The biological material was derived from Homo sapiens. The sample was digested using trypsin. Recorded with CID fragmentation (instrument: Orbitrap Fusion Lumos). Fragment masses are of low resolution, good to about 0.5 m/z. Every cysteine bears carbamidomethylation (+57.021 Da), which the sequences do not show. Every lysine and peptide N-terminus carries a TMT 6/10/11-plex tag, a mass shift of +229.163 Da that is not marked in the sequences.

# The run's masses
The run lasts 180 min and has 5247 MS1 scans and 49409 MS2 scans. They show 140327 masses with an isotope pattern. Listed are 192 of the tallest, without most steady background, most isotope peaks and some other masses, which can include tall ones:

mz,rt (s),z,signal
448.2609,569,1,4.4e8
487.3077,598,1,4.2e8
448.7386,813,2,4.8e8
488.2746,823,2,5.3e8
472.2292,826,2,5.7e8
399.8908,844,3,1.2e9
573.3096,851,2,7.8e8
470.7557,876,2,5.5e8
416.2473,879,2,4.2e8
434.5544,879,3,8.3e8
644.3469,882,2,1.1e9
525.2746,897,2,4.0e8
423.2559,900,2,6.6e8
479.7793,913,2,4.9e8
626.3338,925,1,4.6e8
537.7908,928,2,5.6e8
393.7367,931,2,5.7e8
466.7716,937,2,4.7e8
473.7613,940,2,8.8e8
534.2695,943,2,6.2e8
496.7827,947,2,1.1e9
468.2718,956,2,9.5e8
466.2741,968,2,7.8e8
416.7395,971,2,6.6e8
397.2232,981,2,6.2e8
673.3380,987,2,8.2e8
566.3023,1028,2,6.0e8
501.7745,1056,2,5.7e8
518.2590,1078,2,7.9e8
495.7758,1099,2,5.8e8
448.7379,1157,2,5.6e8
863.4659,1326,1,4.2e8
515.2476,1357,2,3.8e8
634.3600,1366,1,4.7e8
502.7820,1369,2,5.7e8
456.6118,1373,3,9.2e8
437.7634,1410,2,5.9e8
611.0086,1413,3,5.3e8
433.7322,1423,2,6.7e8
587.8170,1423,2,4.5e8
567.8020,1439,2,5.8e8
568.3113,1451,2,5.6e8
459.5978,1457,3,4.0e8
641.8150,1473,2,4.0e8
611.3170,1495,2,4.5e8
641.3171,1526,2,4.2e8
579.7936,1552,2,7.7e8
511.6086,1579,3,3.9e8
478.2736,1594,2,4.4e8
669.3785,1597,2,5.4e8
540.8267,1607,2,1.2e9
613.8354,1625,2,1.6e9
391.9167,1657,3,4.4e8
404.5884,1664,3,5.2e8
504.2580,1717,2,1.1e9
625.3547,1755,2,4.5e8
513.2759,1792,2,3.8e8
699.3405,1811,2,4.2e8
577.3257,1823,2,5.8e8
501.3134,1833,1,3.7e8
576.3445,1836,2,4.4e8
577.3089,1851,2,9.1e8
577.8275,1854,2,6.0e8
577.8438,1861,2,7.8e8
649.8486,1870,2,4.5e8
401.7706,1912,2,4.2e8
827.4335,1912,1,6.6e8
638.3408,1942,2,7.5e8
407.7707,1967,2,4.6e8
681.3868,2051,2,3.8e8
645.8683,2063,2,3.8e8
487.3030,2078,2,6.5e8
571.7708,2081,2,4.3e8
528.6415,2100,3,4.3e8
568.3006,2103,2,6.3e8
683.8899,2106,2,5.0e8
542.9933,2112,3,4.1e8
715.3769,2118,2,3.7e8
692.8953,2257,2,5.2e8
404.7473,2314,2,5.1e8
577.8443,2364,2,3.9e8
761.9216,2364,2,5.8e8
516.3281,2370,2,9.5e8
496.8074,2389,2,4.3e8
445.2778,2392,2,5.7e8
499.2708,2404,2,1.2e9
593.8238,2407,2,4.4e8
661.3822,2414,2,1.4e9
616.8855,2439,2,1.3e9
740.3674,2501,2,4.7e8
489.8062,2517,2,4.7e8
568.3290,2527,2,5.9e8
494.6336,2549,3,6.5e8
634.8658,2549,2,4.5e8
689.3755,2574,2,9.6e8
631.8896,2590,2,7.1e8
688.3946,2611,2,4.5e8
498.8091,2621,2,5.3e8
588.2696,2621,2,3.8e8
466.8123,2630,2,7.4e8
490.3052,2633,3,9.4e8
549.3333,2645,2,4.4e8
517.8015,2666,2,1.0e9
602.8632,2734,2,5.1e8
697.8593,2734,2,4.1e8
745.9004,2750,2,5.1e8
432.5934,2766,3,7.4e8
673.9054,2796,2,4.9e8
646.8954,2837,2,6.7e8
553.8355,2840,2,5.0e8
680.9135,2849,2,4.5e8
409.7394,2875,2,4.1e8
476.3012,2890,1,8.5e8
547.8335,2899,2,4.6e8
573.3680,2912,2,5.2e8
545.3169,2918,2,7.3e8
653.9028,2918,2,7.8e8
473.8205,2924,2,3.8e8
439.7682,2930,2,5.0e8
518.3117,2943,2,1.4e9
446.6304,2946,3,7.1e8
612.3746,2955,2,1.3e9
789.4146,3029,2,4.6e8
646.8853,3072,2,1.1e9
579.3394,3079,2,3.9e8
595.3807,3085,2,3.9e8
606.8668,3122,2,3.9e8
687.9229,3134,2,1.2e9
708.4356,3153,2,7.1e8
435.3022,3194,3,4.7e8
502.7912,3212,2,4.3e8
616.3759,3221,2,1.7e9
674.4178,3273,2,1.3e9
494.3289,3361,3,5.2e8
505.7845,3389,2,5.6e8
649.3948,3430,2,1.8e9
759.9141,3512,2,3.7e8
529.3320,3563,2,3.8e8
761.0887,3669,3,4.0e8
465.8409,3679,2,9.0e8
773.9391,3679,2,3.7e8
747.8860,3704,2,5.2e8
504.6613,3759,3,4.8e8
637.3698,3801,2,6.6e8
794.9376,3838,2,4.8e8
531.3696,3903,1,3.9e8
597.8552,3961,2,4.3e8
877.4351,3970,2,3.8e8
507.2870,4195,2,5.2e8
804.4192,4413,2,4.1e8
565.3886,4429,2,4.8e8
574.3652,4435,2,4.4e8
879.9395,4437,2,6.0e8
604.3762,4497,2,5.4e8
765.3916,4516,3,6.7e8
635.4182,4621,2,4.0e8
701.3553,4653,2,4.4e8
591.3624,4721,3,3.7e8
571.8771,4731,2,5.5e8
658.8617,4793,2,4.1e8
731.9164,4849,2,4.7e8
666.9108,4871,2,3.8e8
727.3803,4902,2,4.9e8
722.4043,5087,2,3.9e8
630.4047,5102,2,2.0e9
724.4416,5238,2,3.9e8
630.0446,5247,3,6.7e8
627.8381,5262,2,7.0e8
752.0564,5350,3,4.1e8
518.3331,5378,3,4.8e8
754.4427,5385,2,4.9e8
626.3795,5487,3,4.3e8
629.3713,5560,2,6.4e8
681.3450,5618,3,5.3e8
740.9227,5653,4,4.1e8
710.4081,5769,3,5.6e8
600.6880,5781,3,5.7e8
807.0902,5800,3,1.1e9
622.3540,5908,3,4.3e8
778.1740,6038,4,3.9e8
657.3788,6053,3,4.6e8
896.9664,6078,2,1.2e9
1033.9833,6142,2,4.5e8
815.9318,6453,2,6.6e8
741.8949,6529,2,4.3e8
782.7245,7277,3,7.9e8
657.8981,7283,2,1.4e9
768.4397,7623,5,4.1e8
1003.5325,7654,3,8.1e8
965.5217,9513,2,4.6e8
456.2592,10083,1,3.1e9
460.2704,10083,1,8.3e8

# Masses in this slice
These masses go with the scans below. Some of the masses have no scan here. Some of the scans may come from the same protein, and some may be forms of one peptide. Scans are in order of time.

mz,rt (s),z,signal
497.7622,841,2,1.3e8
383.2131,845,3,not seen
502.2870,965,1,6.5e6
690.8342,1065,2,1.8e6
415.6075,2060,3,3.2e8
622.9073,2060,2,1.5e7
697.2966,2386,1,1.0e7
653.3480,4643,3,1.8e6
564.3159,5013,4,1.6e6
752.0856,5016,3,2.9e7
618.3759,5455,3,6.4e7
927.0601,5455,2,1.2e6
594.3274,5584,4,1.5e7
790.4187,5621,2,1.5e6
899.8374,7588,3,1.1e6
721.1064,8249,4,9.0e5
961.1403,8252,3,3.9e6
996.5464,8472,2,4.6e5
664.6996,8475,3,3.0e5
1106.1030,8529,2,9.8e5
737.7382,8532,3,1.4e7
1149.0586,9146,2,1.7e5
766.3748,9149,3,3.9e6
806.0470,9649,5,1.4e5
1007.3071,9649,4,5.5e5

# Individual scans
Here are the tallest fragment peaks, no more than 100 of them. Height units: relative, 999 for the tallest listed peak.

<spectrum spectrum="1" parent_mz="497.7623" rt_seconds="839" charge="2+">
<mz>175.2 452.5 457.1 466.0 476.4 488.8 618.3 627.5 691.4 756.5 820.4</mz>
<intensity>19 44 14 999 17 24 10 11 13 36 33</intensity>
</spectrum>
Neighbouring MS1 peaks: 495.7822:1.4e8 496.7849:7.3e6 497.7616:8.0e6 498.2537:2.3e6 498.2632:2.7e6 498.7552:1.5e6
Assignments: 175.2 (y1 +R), 691.4 (b5), 820.4 (b6 +E), 488.8 (precursor-H2O(2+))
Rank 1: M(ox)GSGIER
Confidence: 85%

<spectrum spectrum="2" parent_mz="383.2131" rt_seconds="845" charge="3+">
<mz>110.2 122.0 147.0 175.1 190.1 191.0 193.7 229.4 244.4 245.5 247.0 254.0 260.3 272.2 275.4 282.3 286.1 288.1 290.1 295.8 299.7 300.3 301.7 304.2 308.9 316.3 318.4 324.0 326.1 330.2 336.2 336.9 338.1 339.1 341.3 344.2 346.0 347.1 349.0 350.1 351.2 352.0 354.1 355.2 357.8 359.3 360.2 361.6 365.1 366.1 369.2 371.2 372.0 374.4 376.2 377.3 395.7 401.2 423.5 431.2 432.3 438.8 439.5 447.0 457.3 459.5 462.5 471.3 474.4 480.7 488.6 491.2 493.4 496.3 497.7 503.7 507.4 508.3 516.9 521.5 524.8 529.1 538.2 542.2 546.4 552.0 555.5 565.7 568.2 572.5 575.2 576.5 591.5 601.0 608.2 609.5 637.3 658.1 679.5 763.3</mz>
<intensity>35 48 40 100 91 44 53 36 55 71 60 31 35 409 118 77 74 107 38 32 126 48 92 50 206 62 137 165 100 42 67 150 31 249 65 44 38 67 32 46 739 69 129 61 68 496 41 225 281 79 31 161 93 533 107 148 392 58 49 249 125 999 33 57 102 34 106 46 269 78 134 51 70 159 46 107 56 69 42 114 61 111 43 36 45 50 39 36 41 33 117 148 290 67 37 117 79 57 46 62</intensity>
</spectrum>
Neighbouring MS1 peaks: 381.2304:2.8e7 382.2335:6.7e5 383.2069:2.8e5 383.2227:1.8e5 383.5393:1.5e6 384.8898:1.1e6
Assignments: -
Rank 1: unknown

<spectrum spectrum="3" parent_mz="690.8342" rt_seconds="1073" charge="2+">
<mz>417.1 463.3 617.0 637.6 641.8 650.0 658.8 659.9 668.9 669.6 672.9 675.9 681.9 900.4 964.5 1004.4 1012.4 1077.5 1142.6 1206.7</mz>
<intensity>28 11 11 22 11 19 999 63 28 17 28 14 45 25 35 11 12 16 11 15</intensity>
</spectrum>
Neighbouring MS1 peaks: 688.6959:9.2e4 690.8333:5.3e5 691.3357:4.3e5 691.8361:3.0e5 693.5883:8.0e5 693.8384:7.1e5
Assignments: 417.1 (y3 +LER), 964.5 (b6), 1077.5 (b7 +L), 900.4 (y7-NH3), 681.9 (precursor-H2O(2+))
Rank 1: M(ox)SEQQDLER
Confidence: 90%

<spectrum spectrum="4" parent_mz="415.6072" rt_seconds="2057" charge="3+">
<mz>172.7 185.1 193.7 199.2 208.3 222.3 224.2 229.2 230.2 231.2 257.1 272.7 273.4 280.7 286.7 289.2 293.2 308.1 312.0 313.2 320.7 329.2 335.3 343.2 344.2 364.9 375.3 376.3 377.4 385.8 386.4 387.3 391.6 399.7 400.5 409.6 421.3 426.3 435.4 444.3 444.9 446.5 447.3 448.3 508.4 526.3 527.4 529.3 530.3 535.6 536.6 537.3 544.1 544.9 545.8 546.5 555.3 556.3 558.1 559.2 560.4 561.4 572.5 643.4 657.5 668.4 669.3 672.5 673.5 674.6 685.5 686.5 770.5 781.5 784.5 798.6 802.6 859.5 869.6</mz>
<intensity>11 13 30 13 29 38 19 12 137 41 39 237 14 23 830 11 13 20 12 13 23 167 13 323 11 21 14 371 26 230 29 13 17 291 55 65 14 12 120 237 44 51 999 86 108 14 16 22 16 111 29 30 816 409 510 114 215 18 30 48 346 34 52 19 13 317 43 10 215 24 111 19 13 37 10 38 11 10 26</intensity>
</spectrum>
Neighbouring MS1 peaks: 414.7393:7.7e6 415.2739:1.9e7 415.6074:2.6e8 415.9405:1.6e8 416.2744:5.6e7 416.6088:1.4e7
Assignments: 376.3 (y1 +K), 447.3 (y2 +A), 560.4 (y3 +I), 280.7 (y3(2+)), 673.5 (y4 +I), 386.4 (b1 +R), 193.7 (b1(2+)), 222.3 (b2(2+) +G), 572.5 (b3 +E), 286.7 (b3(2+)), 685.5 (b4 +I), 343.2 (b4(2+)), 798.6 (b5 +I), 399.7 (b5(2+)), 869.6 (b6 +A), 435.4 (b6(2+)), 555.3 (b3-NH3), 781.5 (b5-NH3), 377.4 (y1 13C), 448.3 (y2 13C), 556.3 (b3-NH3 13C), 561.4 (y3 13C), 674.6 (y4 13C), 686.5 (b4 13C)
Rank 1: RGEIIAK
Confidence: 99%

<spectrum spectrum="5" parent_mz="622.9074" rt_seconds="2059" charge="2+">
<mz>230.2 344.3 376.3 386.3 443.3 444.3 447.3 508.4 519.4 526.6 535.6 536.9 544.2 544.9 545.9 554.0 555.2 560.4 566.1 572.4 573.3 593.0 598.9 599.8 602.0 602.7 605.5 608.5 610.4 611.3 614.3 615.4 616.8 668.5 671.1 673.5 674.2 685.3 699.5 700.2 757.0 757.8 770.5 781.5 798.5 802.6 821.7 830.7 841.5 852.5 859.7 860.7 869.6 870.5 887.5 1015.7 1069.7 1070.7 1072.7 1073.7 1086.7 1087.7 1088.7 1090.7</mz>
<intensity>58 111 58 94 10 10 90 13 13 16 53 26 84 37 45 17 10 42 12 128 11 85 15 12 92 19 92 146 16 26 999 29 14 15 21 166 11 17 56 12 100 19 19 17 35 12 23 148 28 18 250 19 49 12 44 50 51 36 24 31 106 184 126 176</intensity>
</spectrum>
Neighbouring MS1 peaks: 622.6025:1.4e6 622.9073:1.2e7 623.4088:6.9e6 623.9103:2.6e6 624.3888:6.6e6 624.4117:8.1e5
The same neutral mass as scan 4, in a different charge state and at about the same time. Recurring here: scan 4's b1, b3, b5, b6, y1, y2, y3 and y4.
Assignments: 376.3 (y1 +K), 447.3 (y2 +A), 560.4 (y3 +I), 673.5 (y4 +I), 859.7 (y6 +GE), 386.3 (b1 +R), 572.4 (b3 +GE), 798.5 (b5 +II), 869.6 (b6 +A), 614.3 (precursor-H2O(2+)), 573.3 (b3 13C), 860.7 (y6 13C), 870.5 (b6 13C)
Rank 1: RGEIIAK
Confidence: 99%

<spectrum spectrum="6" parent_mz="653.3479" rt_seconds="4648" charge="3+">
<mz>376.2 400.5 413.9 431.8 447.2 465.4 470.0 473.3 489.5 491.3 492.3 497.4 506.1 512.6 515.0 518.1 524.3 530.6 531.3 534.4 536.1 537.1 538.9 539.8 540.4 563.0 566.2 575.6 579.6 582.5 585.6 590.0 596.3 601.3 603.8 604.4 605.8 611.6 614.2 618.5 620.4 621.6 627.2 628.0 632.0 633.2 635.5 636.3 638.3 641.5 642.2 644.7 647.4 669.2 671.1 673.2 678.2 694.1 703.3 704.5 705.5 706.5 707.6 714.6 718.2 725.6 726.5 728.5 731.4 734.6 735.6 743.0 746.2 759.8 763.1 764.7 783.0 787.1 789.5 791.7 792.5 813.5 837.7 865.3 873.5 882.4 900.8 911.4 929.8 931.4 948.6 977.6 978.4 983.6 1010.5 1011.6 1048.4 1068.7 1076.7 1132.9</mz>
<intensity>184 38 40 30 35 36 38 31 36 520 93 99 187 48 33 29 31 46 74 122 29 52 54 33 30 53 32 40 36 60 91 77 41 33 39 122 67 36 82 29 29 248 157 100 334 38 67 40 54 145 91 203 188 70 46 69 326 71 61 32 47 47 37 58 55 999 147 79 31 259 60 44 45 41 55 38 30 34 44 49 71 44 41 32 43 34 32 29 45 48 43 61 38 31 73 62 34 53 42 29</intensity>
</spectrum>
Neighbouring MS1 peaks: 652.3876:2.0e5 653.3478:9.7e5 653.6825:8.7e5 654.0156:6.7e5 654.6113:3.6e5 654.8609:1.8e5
Assignments: 376.2 (y1 +K), 491.3 (y2 +D), 604.4 (y3 +L), 911.4 (b6), 1010.5 (b7 +V), 534.4 (b8(2+) +G), 627.2 (b10(2+) +GE), 678.2 (b11(2+) +T), 734.6 (b12(2+) +L), 725.6 (b12-H2O(2+)), 506.1 (b7(2+) or b2), 492.3 (y2 13C)
Rank 1: YLCASSVGGETLDK
Confidence: 99%

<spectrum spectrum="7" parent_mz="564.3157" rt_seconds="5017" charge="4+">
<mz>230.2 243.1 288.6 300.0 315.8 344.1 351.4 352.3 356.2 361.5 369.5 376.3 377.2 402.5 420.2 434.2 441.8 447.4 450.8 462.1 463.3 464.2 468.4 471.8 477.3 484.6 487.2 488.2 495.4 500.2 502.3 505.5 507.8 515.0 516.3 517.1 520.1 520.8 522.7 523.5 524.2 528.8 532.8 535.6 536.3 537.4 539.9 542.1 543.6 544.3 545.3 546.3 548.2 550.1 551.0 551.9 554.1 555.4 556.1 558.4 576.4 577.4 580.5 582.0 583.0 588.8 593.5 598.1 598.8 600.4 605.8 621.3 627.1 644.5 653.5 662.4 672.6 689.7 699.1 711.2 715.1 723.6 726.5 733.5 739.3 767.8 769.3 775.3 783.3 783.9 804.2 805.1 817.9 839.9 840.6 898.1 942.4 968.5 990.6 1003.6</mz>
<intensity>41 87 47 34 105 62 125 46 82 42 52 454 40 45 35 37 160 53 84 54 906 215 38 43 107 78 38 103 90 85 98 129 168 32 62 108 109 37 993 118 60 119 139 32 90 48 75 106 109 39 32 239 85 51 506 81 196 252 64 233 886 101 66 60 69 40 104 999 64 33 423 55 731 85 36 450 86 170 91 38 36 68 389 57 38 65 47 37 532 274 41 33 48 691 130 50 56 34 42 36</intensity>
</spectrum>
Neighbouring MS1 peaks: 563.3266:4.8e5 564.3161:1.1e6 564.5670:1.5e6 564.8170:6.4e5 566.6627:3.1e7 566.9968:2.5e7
Assignments: 376.3 (y1 +K), 463.3 (y2 +S), 576.4 (y3 +I), 689.7 (y4 +I), 477.3 (b7(2+)), 542.1 (b8(2+) +E), 605.8 (b9(2+) +Q), 662.4 (b10(2+) +L), 726.5 (b11(2+) +Q), 783.3 (b12(2+) +N), 839.9 (b13(2+) +I), 558.4 (y3-H2O), 532.8 (b8-H2O(2+)), 377.2 (y1 13C), 464.2 (y2 13C), 577.4 (y3 13C)
Rank 1: LGHAETDEQLQNIISK
Confidence: 99%

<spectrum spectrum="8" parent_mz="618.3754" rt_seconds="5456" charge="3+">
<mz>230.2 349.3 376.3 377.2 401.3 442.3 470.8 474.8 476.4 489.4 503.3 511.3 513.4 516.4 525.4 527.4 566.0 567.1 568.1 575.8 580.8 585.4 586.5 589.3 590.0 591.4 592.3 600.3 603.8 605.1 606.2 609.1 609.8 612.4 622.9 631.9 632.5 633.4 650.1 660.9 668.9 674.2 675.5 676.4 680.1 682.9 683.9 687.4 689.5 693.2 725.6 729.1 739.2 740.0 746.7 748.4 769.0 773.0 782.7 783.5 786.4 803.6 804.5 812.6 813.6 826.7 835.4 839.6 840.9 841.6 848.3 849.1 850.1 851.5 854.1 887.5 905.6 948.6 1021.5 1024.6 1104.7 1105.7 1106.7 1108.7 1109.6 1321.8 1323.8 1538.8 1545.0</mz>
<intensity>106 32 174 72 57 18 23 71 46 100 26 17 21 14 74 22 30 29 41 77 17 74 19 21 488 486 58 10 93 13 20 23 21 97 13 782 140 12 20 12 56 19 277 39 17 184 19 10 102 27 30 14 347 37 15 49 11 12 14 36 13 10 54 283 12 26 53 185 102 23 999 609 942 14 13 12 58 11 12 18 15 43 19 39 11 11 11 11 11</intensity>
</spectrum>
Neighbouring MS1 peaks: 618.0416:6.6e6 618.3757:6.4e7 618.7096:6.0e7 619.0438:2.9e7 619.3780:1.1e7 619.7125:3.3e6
Assignments: 376.3 (y1 +K), 489.4 (y2 +I), 675.5 (y3 +W), 804.5 (y4 +E), 905.6 (y5 +T), 631.9 (y6(2+) +K), 689.5 (y7(2+) +D), 739.2 (y8(2+) +V), 476.4 (b2 +FV), 591.4 (b3 +D), 474.8 (b4(2+) +K), 525.4 (b5(2+) +T), 590.0 (b6(2+) +E), 682.9 (b7(2+) +W), 349.3 (a1), 612.4 (precursor-H2O(3+)), 592.3 (b3 13C), 676.4 (y3 13C)
Rank 1: FVDKTEWIK
Confidence: 99%

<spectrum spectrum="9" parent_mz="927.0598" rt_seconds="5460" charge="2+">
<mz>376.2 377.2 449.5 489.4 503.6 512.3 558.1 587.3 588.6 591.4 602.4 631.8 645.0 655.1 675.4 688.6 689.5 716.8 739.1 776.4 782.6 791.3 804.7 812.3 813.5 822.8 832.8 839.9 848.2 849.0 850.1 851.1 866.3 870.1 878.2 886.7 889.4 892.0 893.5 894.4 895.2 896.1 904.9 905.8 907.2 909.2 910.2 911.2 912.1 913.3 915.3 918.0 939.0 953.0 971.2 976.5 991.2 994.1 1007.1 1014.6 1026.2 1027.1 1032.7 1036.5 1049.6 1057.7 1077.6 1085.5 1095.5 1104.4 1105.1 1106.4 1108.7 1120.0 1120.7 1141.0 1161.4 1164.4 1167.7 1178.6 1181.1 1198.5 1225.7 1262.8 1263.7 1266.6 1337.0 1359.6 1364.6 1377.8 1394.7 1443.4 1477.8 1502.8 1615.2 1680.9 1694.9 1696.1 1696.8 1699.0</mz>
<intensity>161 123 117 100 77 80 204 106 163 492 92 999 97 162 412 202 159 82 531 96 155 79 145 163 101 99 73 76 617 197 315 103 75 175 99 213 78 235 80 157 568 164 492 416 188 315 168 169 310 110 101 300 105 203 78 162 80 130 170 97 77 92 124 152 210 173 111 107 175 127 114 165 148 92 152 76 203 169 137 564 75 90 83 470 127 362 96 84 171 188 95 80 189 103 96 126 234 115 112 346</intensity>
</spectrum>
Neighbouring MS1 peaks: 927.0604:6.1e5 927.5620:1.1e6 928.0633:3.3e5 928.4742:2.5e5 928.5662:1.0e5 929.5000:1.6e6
Same neutral mass as scan 8, in a different charge state and at about the same time. Shared peaks include scan 8's b3, y1, y2, y3, y6(2+) and y8(2+).
Assignments: 376.2 (y1 +K), 489.4 (y2 +I), 675.4 (y3 +W), 1262.8 (y6 +KTE), 631.8 (y6(2+)), 1377.8 (y7 +D), 739.1 (y8(2+) +V), 377.2 (b1 +F), 591.4 (b3 +VD), 1049.6 (b5 +KT), 1178.6 (b6 +E), 1364.6 (b7 +W), 1477.8 (b8 +I), 918.0 (precursor-H2O(2+)), 1263.7 (y6 13C)
Rank 1: FVDKTEWIK
Confidence: 99%

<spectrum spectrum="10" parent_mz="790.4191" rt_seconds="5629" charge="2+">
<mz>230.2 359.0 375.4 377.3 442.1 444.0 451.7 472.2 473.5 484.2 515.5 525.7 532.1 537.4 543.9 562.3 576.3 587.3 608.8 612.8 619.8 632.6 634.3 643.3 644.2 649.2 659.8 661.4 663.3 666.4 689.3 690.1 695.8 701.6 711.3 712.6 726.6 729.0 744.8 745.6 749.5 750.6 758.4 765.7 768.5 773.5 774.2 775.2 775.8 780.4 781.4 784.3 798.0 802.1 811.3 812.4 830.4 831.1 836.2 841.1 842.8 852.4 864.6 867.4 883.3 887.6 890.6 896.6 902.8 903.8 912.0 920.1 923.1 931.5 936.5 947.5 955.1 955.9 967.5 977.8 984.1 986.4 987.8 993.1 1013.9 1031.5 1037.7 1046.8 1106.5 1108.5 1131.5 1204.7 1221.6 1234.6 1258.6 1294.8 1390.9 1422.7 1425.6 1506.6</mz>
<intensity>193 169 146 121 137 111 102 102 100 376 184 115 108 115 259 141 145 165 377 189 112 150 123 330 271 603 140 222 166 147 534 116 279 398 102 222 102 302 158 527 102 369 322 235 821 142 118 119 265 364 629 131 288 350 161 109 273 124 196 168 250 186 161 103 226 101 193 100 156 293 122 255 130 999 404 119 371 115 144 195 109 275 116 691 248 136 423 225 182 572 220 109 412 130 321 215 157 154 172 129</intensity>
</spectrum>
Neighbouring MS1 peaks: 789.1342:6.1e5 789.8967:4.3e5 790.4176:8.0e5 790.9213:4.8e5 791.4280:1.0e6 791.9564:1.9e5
Assignments: 649.2 (y5), 936.5 (y7 +WT), 1037.7 (y8 +T), 1108.5 (y9 +A), 1221.6 (y10 +L), 472.2 (b2 +EL), 830.4 (b5 +ATW), 931.5 (b6 +T), 1258.6 (b9 +PTE), 781.4 (precursor-H2O(2+))
Rank 1: ELATWTPTEFR
Confidence: 99%

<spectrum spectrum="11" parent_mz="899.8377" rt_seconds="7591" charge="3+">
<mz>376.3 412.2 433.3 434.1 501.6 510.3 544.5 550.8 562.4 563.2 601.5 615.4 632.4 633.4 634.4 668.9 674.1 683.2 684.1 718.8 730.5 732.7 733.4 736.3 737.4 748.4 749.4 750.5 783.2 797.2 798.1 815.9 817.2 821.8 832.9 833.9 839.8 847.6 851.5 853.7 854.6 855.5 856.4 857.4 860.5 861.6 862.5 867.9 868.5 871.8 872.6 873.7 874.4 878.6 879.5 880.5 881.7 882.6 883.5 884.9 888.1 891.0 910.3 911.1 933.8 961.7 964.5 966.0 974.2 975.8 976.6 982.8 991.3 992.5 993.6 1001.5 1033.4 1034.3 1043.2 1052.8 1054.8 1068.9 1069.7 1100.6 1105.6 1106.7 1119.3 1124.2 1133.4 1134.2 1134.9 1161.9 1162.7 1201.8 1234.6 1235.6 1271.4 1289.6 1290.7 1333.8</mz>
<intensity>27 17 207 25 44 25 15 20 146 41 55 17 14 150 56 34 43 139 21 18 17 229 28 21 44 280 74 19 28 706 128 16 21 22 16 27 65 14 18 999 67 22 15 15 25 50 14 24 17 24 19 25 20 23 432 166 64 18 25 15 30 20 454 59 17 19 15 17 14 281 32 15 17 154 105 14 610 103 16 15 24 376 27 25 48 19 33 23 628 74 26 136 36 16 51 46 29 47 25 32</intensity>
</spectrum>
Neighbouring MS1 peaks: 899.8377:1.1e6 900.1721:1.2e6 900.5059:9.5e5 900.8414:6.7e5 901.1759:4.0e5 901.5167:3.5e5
Assignments: 376.3 (y1 +K), 433.3 (y2 +G), 562.4 (y3 +E), 633.4 (y4 +A), 748.4 (y5 +D), 879.5 (y6 +M), 992.5 (y7 +L), 1105.6 (y8 +L), 1234.6 (y9 +E), 1333.8 (y10 +V), 1100.6 (b6), 550.8 (b6(2+)), 683.2 (b8(2+) +TY), 732.7 (b9(2+) +V), 797.2 (b10(2+) +E), 853.7 (b11(2+) +L), 910.3 (b12(2+) +L), 975.8 (b13(2+) +M), 1033.4 (b14(2+) +D), 1068.9 (b15(2+) +A), 1133.4 (b16(2+) +E), 1161.9 (b17(2+) +G), 434.1 (y2 13C), 563.2 (y3 13C), 634.4 (y4 13C), 749.4 (y5 13C), 880.5 (y6 13C), 993.6 (y7 13C), 1106.7 (y8 13C), 1235.6 (y9 13C)
Rank 1: EKVGEVTYVELLMDAEGK
Confidence: 99%

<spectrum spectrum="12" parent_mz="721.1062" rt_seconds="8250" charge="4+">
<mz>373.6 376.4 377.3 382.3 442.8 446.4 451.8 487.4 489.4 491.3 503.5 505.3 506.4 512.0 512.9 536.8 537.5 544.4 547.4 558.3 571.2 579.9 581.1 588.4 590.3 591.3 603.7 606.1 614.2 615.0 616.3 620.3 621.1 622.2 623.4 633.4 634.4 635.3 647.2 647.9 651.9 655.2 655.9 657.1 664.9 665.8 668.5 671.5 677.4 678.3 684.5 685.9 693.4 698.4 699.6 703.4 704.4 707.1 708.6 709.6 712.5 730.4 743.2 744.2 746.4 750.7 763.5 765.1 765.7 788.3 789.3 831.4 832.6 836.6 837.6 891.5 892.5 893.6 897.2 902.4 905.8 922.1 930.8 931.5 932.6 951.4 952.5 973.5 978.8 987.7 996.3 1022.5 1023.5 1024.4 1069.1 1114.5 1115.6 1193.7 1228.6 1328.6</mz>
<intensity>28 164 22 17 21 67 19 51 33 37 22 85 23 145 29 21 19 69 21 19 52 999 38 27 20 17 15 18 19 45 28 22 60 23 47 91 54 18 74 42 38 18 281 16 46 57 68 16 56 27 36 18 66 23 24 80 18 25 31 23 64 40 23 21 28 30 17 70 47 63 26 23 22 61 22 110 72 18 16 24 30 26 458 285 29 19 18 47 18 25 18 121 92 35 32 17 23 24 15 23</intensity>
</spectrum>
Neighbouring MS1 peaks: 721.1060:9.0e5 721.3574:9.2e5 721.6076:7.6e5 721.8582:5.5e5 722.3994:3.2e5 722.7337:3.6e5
Assignments: 376.4 (y1 +K), 505.3 (y2 +E), 633.4 (y3 +Q), 746.4 (y4 +I), 765.1 (y10(2+)), 930.8 (y13(2+) +PSF), 547.4 (b3 +EST), 891.5 (b6 +SEQ), 1022.5 (b7 +M), 512.0 (b7(2+)), 377.3 (y1 13C), 506.4 (y2 13C), 892.5 (b6 13C), 1023.5 (b7 13C)
Rank 1: ESTSEQMPSFPEMVYYIQEK
Confidence: 99%

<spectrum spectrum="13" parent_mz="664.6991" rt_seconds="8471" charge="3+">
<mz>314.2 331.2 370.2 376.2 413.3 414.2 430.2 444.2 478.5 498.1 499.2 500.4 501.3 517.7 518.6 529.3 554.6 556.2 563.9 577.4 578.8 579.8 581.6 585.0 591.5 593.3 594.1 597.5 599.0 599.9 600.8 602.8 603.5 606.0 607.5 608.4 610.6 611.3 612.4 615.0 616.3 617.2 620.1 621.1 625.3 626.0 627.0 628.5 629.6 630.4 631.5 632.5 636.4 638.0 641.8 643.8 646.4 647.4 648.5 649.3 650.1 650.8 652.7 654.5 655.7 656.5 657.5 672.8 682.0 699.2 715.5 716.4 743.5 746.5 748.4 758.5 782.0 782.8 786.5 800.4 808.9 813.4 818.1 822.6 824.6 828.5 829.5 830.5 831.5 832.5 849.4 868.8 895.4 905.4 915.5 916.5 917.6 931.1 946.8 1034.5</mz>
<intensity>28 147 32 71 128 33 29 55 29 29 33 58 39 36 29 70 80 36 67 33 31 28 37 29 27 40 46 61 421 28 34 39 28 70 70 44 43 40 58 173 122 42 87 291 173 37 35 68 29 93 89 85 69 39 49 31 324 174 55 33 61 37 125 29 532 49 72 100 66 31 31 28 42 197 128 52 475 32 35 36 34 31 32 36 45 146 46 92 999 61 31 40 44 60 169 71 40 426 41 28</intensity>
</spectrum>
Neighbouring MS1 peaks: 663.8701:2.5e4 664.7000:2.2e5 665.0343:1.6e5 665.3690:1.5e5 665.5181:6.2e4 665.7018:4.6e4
Assignments: 331.2 (y3 +QAI), 630.4 (y6 +EAV), 743.5 (y7 +I), 830.5 (y8 +S), 657.5 (b5), 758.5 (b6 +T), 1034.5 (b8 +FE), 625.3 (b10(2+) +QS), 746.5 (b12(2+) +IE), 782.0 (b13(2+) +A), 831.5 (b14(2+) +V), 931.1 (b16(2+) +QA), 413.3 (y4-NH3), 616.3 (b10-H2O(2+)), 672.8 (b11-H2O(2+)), 414.2 (y4-NH3 13C)
Rank 1: GIGTVTFEQSIEAVQAI
Confidence: 90%

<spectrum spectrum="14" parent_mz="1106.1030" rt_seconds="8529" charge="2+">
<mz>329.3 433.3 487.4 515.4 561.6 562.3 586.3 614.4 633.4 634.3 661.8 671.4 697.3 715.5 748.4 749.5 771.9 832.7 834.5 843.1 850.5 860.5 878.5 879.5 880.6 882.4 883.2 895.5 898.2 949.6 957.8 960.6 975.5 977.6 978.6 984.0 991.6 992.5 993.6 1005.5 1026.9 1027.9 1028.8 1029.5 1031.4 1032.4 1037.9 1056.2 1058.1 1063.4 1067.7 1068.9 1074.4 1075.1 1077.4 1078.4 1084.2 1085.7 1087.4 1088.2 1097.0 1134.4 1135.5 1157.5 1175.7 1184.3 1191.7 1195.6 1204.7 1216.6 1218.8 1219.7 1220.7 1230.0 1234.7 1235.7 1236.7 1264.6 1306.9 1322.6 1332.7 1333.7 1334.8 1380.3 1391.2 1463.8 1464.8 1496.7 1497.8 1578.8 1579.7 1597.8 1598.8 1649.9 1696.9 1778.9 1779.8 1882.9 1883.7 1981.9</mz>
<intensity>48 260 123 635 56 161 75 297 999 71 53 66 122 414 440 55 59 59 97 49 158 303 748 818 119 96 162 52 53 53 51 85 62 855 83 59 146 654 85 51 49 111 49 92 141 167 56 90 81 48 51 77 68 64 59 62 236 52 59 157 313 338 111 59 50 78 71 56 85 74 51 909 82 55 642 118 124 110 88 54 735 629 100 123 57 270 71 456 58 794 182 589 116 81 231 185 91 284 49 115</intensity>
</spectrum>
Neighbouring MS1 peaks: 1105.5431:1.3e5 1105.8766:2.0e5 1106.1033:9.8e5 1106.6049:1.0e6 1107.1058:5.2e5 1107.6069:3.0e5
Compared with scan 11, this peptide measures about 486.30 Da lighter. Shared peaks include that scan's y2, y3, y4, y5, y6, y7, y9 and y10. Shifted by that mass: scan 11's b6 to 614.4 (b4 here).
Assignments: 433.3 (y2 +GK), 562.3 (y3 +E), 633.4 (y4 +A), 748.4 (y5 +D), 879.5 (y6 +M), 992.5 (y7 +L), 1234.7 (y9 +EL), 1333.7 (y10 +V), 1496.7 (y11 +Y), 1597.8 (y12 +T), 1696.9 (y13 +V), 1882.9 (y15 +GE), 329.3 (b1 +V), 515.4 (b3 +GE), 614.4 (b4 +V), 715.5 (b5 +T), 878.5 (b6 +Y), 977.6 (b7 +V), 1219.7 (b9 +EL), 1332.7 (b10 +L), 1463.8 (b11 +M), 1578.8 (b12 +D), 1649.9 (b13 +A), 1778.9 (b14 +E), 975.5 (y7-NH3), 1216.6 (y9-H2O), 697.3 (b5-H2O), 860.5 (b6-H2O), 487.4 (a3), 586.3 (a4), 850.5 (a6), 949.6 (a7), 1191.7 (a9), 1097.0 (precursor-H2O(2+)), 634.3 (y4 13C), 749.5 (y5 13C), 880.6 (y6 13C), 978.6 (b7 13C), 993.6 (y7 13C), 1220.7 (b9 13C), 1235.7 (y9 13C), 1334.8 (y10 13C), 1464.8 (b11 13C), 1497.8 (y11 13C), 1579.7 (b12 13C), 1598.8 (y12 13C), 1779.8 (b14 13C)
Rank 1: VGEVTYVELLMDAEGK
Confidence: 99%

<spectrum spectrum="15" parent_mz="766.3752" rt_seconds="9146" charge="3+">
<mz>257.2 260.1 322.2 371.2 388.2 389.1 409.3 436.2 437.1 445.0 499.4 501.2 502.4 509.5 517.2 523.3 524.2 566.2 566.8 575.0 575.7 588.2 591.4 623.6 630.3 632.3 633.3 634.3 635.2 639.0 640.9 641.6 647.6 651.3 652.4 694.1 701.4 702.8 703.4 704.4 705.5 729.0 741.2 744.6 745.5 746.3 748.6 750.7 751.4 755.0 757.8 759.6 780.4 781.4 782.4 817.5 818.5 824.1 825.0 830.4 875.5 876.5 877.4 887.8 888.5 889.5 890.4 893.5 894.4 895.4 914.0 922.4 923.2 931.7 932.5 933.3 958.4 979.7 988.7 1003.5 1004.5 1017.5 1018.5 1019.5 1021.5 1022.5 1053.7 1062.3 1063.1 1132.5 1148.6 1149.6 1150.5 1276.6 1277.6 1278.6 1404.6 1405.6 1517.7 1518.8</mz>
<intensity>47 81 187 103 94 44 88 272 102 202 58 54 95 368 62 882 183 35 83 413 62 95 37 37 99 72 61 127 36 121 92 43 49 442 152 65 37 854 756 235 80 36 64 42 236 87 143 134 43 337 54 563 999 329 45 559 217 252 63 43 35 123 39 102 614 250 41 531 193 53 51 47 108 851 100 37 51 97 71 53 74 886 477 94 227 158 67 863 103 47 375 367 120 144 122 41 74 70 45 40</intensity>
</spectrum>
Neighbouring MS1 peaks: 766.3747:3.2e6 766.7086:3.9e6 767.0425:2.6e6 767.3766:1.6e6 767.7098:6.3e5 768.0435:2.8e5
Assignments: 322.2 (y2 +FR), 436.2 (y3 +N), 523.3 (y4 +S), 651.3 (y5 +Q), 780.4 (y6 +E), 893.5 (y7 +I), 1021.5 (y8 +Q), 640.9 (y10(2+) +MQ), 591.4 (b3 +MDD), 817.5 (b5 +LL), 409.3 (b5(2+)), 888.5 (b6 +A), 445.0 (b6(2+)), 1017.5 (b7 +E), 509.5 (b7(2+)), 1148.6 (b8 +M), 575.0 (b8(2+)), 1276.6 (b9 +Q), 639.0 (b9(2+)), 1404.6 (b10 +Q), 702.8 (b10(2+)), 1517.7 (b11 +I), 759.6 (b11(2+)), 824.1 (b12(2+) +E), 931.7 (b14(2+) +QS), 1062.3 (b16(2+) +NF), 634.3 (y5-NH3), 875.5 (y7-H2O), 876.5 (y7-NH3), 1003.5 (y8-H2O), 1004.5 (y8-NH3), 502.4 (y8-H2O(2+)), 1132.5 (y9-NH3), 750.7 (b11-H2O(2+)), 922.4 (b14-H2O(2+)), 979.7 (b15-H2O(2+)), 437.1 (y3 13C), 524.2 (y4 13C), 635.2 (y5-NH3 13C), 652.4 (y5 13C), 781.4 (y6 13C), 818.5 (b5 13C), 877.4 (y7-NH3 13C), 889.5 (b6 13C), 894.4 (y7 13C), 1018.5 (b7 13C), 1022.5 (y8 13C), 1277.6 (b9 13C), 1405.6 (b10 13C), 1518.8 (b11 13C)
Rank 1: MDDLLAEMQQIEQSNFR
Confidence: 99%

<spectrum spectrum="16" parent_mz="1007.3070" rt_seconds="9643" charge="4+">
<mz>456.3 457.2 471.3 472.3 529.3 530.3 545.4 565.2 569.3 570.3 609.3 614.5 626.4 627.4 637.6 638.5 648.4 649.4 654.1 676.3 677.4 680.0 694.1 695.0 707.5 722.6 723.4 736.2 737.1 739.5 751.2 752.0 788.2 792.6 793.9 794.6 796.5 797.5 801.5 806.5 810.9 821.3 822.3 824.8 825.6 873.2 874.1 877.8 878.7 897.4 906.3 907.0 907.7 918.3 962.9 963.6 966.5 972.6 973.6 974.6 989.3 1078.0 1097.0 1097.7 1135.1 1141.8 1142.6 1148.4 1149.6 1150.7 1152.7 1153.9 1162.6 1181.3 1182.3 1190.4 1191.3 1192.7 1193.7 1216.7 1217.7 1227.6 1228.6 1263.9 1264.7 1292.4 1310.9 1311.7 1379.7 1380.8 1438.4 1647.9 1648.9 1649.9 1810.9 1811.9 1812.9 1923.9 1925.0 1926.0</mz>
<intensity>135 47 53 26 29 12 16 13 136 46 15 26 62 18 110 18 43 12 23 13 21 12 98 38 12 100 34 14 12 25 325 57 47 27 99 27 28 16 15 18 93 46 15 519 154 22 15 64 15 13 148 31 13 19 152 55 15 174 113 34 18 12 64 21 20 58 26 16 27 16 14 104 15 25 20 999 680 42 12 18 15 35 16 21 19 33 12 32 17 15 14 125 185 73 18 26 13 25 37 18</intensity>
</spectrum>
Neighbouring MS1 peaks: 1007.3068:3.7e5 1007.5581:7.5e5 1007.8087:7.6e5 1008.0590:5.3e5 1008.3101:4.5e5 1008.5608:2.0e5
Assignments: 456.3 (y4), 569.3 (y5 +L), 626.4 (y6 +G), 739.5 (y7 +L), 796.5 (y8 +G), 1141.8 (y25(2+)), 1190.4 (y26(2+) +P), 1263.9 (y27(2+) +F), 1292.4 (y28(2+) +G), 471.3 (b2 +LQ), 972.6 (b7), 637.6 (b10(2+) +PFG), 694.1 (b11(2+) +L), 722.6 (b12(2+) +G), 751.2 (b13(2+) +G), 1647.9 (b14 +F), 824.8 (b14(2+)), 1181.3 (y26-H2O(2+)), 1311.7 (y29-H2O(2+)), 648.4 (b4-NH3), 457.2 (y4 13C), 570.3 (y5 13C), 627.4 (y6 13C), 649.4 (b4-NH3 13C), 797.5 (y8 13C), 973.6 (b7 13C)
Rank 1: LQPPPPLPFGLGGFPPPPGVSPAEAAGVGEGLGLGLPSPR
Confidence: 90%

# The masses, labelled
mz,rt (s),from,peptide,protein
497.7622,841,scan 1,M(ox)GSGIER,HNRNPM
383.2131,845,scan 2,unknown,-
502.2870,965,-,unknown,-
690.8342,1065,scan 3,M(ox)SEQQDLER,ECPAS
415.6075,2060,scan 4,RGEIIAK,HNRNPM
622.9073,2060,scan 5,RGEIIAK,HNRNPM
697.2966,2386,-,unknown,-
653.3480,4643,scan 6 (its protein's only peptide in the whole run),YLCASSVGGETLDK,TASOR2 (rests on one peptide)
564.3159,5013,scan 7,LGHAETDEQLQNIISK,ECPAS
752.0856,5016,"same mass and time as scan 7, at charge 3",LGHAETDEQLQNIISK,ECPAS
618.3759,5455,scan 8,FVDKTEWIK,ECPAS
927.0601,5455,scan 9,FVDKTEWIK,ECPAS
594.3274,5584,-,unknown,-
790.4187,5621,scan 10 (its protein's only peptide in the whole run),ELATWTPTEFR,S100A3 (rests on one peptide)
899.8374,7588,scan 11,EKVGEVTYVELLMDAEGK,HNRNPM
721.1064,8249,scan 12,ESTSEQMPSFPEMVYYIQEK,ECPAS
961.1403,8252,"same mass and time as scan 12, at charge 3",ESTSEQMPSFPEMVYYIQEK,ECPAS
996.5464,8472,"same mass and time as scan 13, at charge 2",GIGTVTFEQSIEAVQAI,HNRNPM
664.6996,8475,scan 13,GIGTVTFEQSIEAVQAI,HNRNPM
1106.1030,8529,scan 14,VGEVTYVELLMDAEGK,HNRNPM
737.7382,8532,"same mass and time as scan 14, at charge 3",VGEVTYVELLMDAEGK,HNRNPM
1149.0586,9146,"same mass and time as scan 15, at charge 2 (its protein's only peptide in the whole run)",MDDLLAEMQQIEQSNFR,PEX5 (rests on one peptide)
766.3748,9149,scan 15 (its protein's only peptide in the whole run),MDDLLAEMQQIEQSNFR,PEX5 (rests on one peptide)
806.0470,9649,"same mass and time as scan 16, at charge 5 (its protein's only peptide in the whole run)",LQPPPPLPFGLGGFPPPPGVSPAEAAGVGEGLGLGLPSPR,PRCC (rests on one peptide)
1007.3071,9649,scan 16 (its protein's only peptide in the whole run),LQPPPPLPFGLGGFPPPPGVSPAEAAGVGEGLGLGLPSPR,PRCC (rests on one peptide)

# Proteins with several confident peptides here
- Scans 1, 4, 5, 11, 13 and 14: 5 peptides of Heterogeneous nuclear ribonucleoprotein M (HNRNPM, P52272). These scans cover residues 93-110, 245-261, 382-388 and 450-456 of its 730 residues.
- Scans 3, 7, 8, 9 and 12: 4 peptides of Proteasome adapter and scaffold protein ECM29 (ECPAS, Q5VYK3). These scans cover residues 23-38, 548-567, 691-699 and 771-779 of its 1845 residues.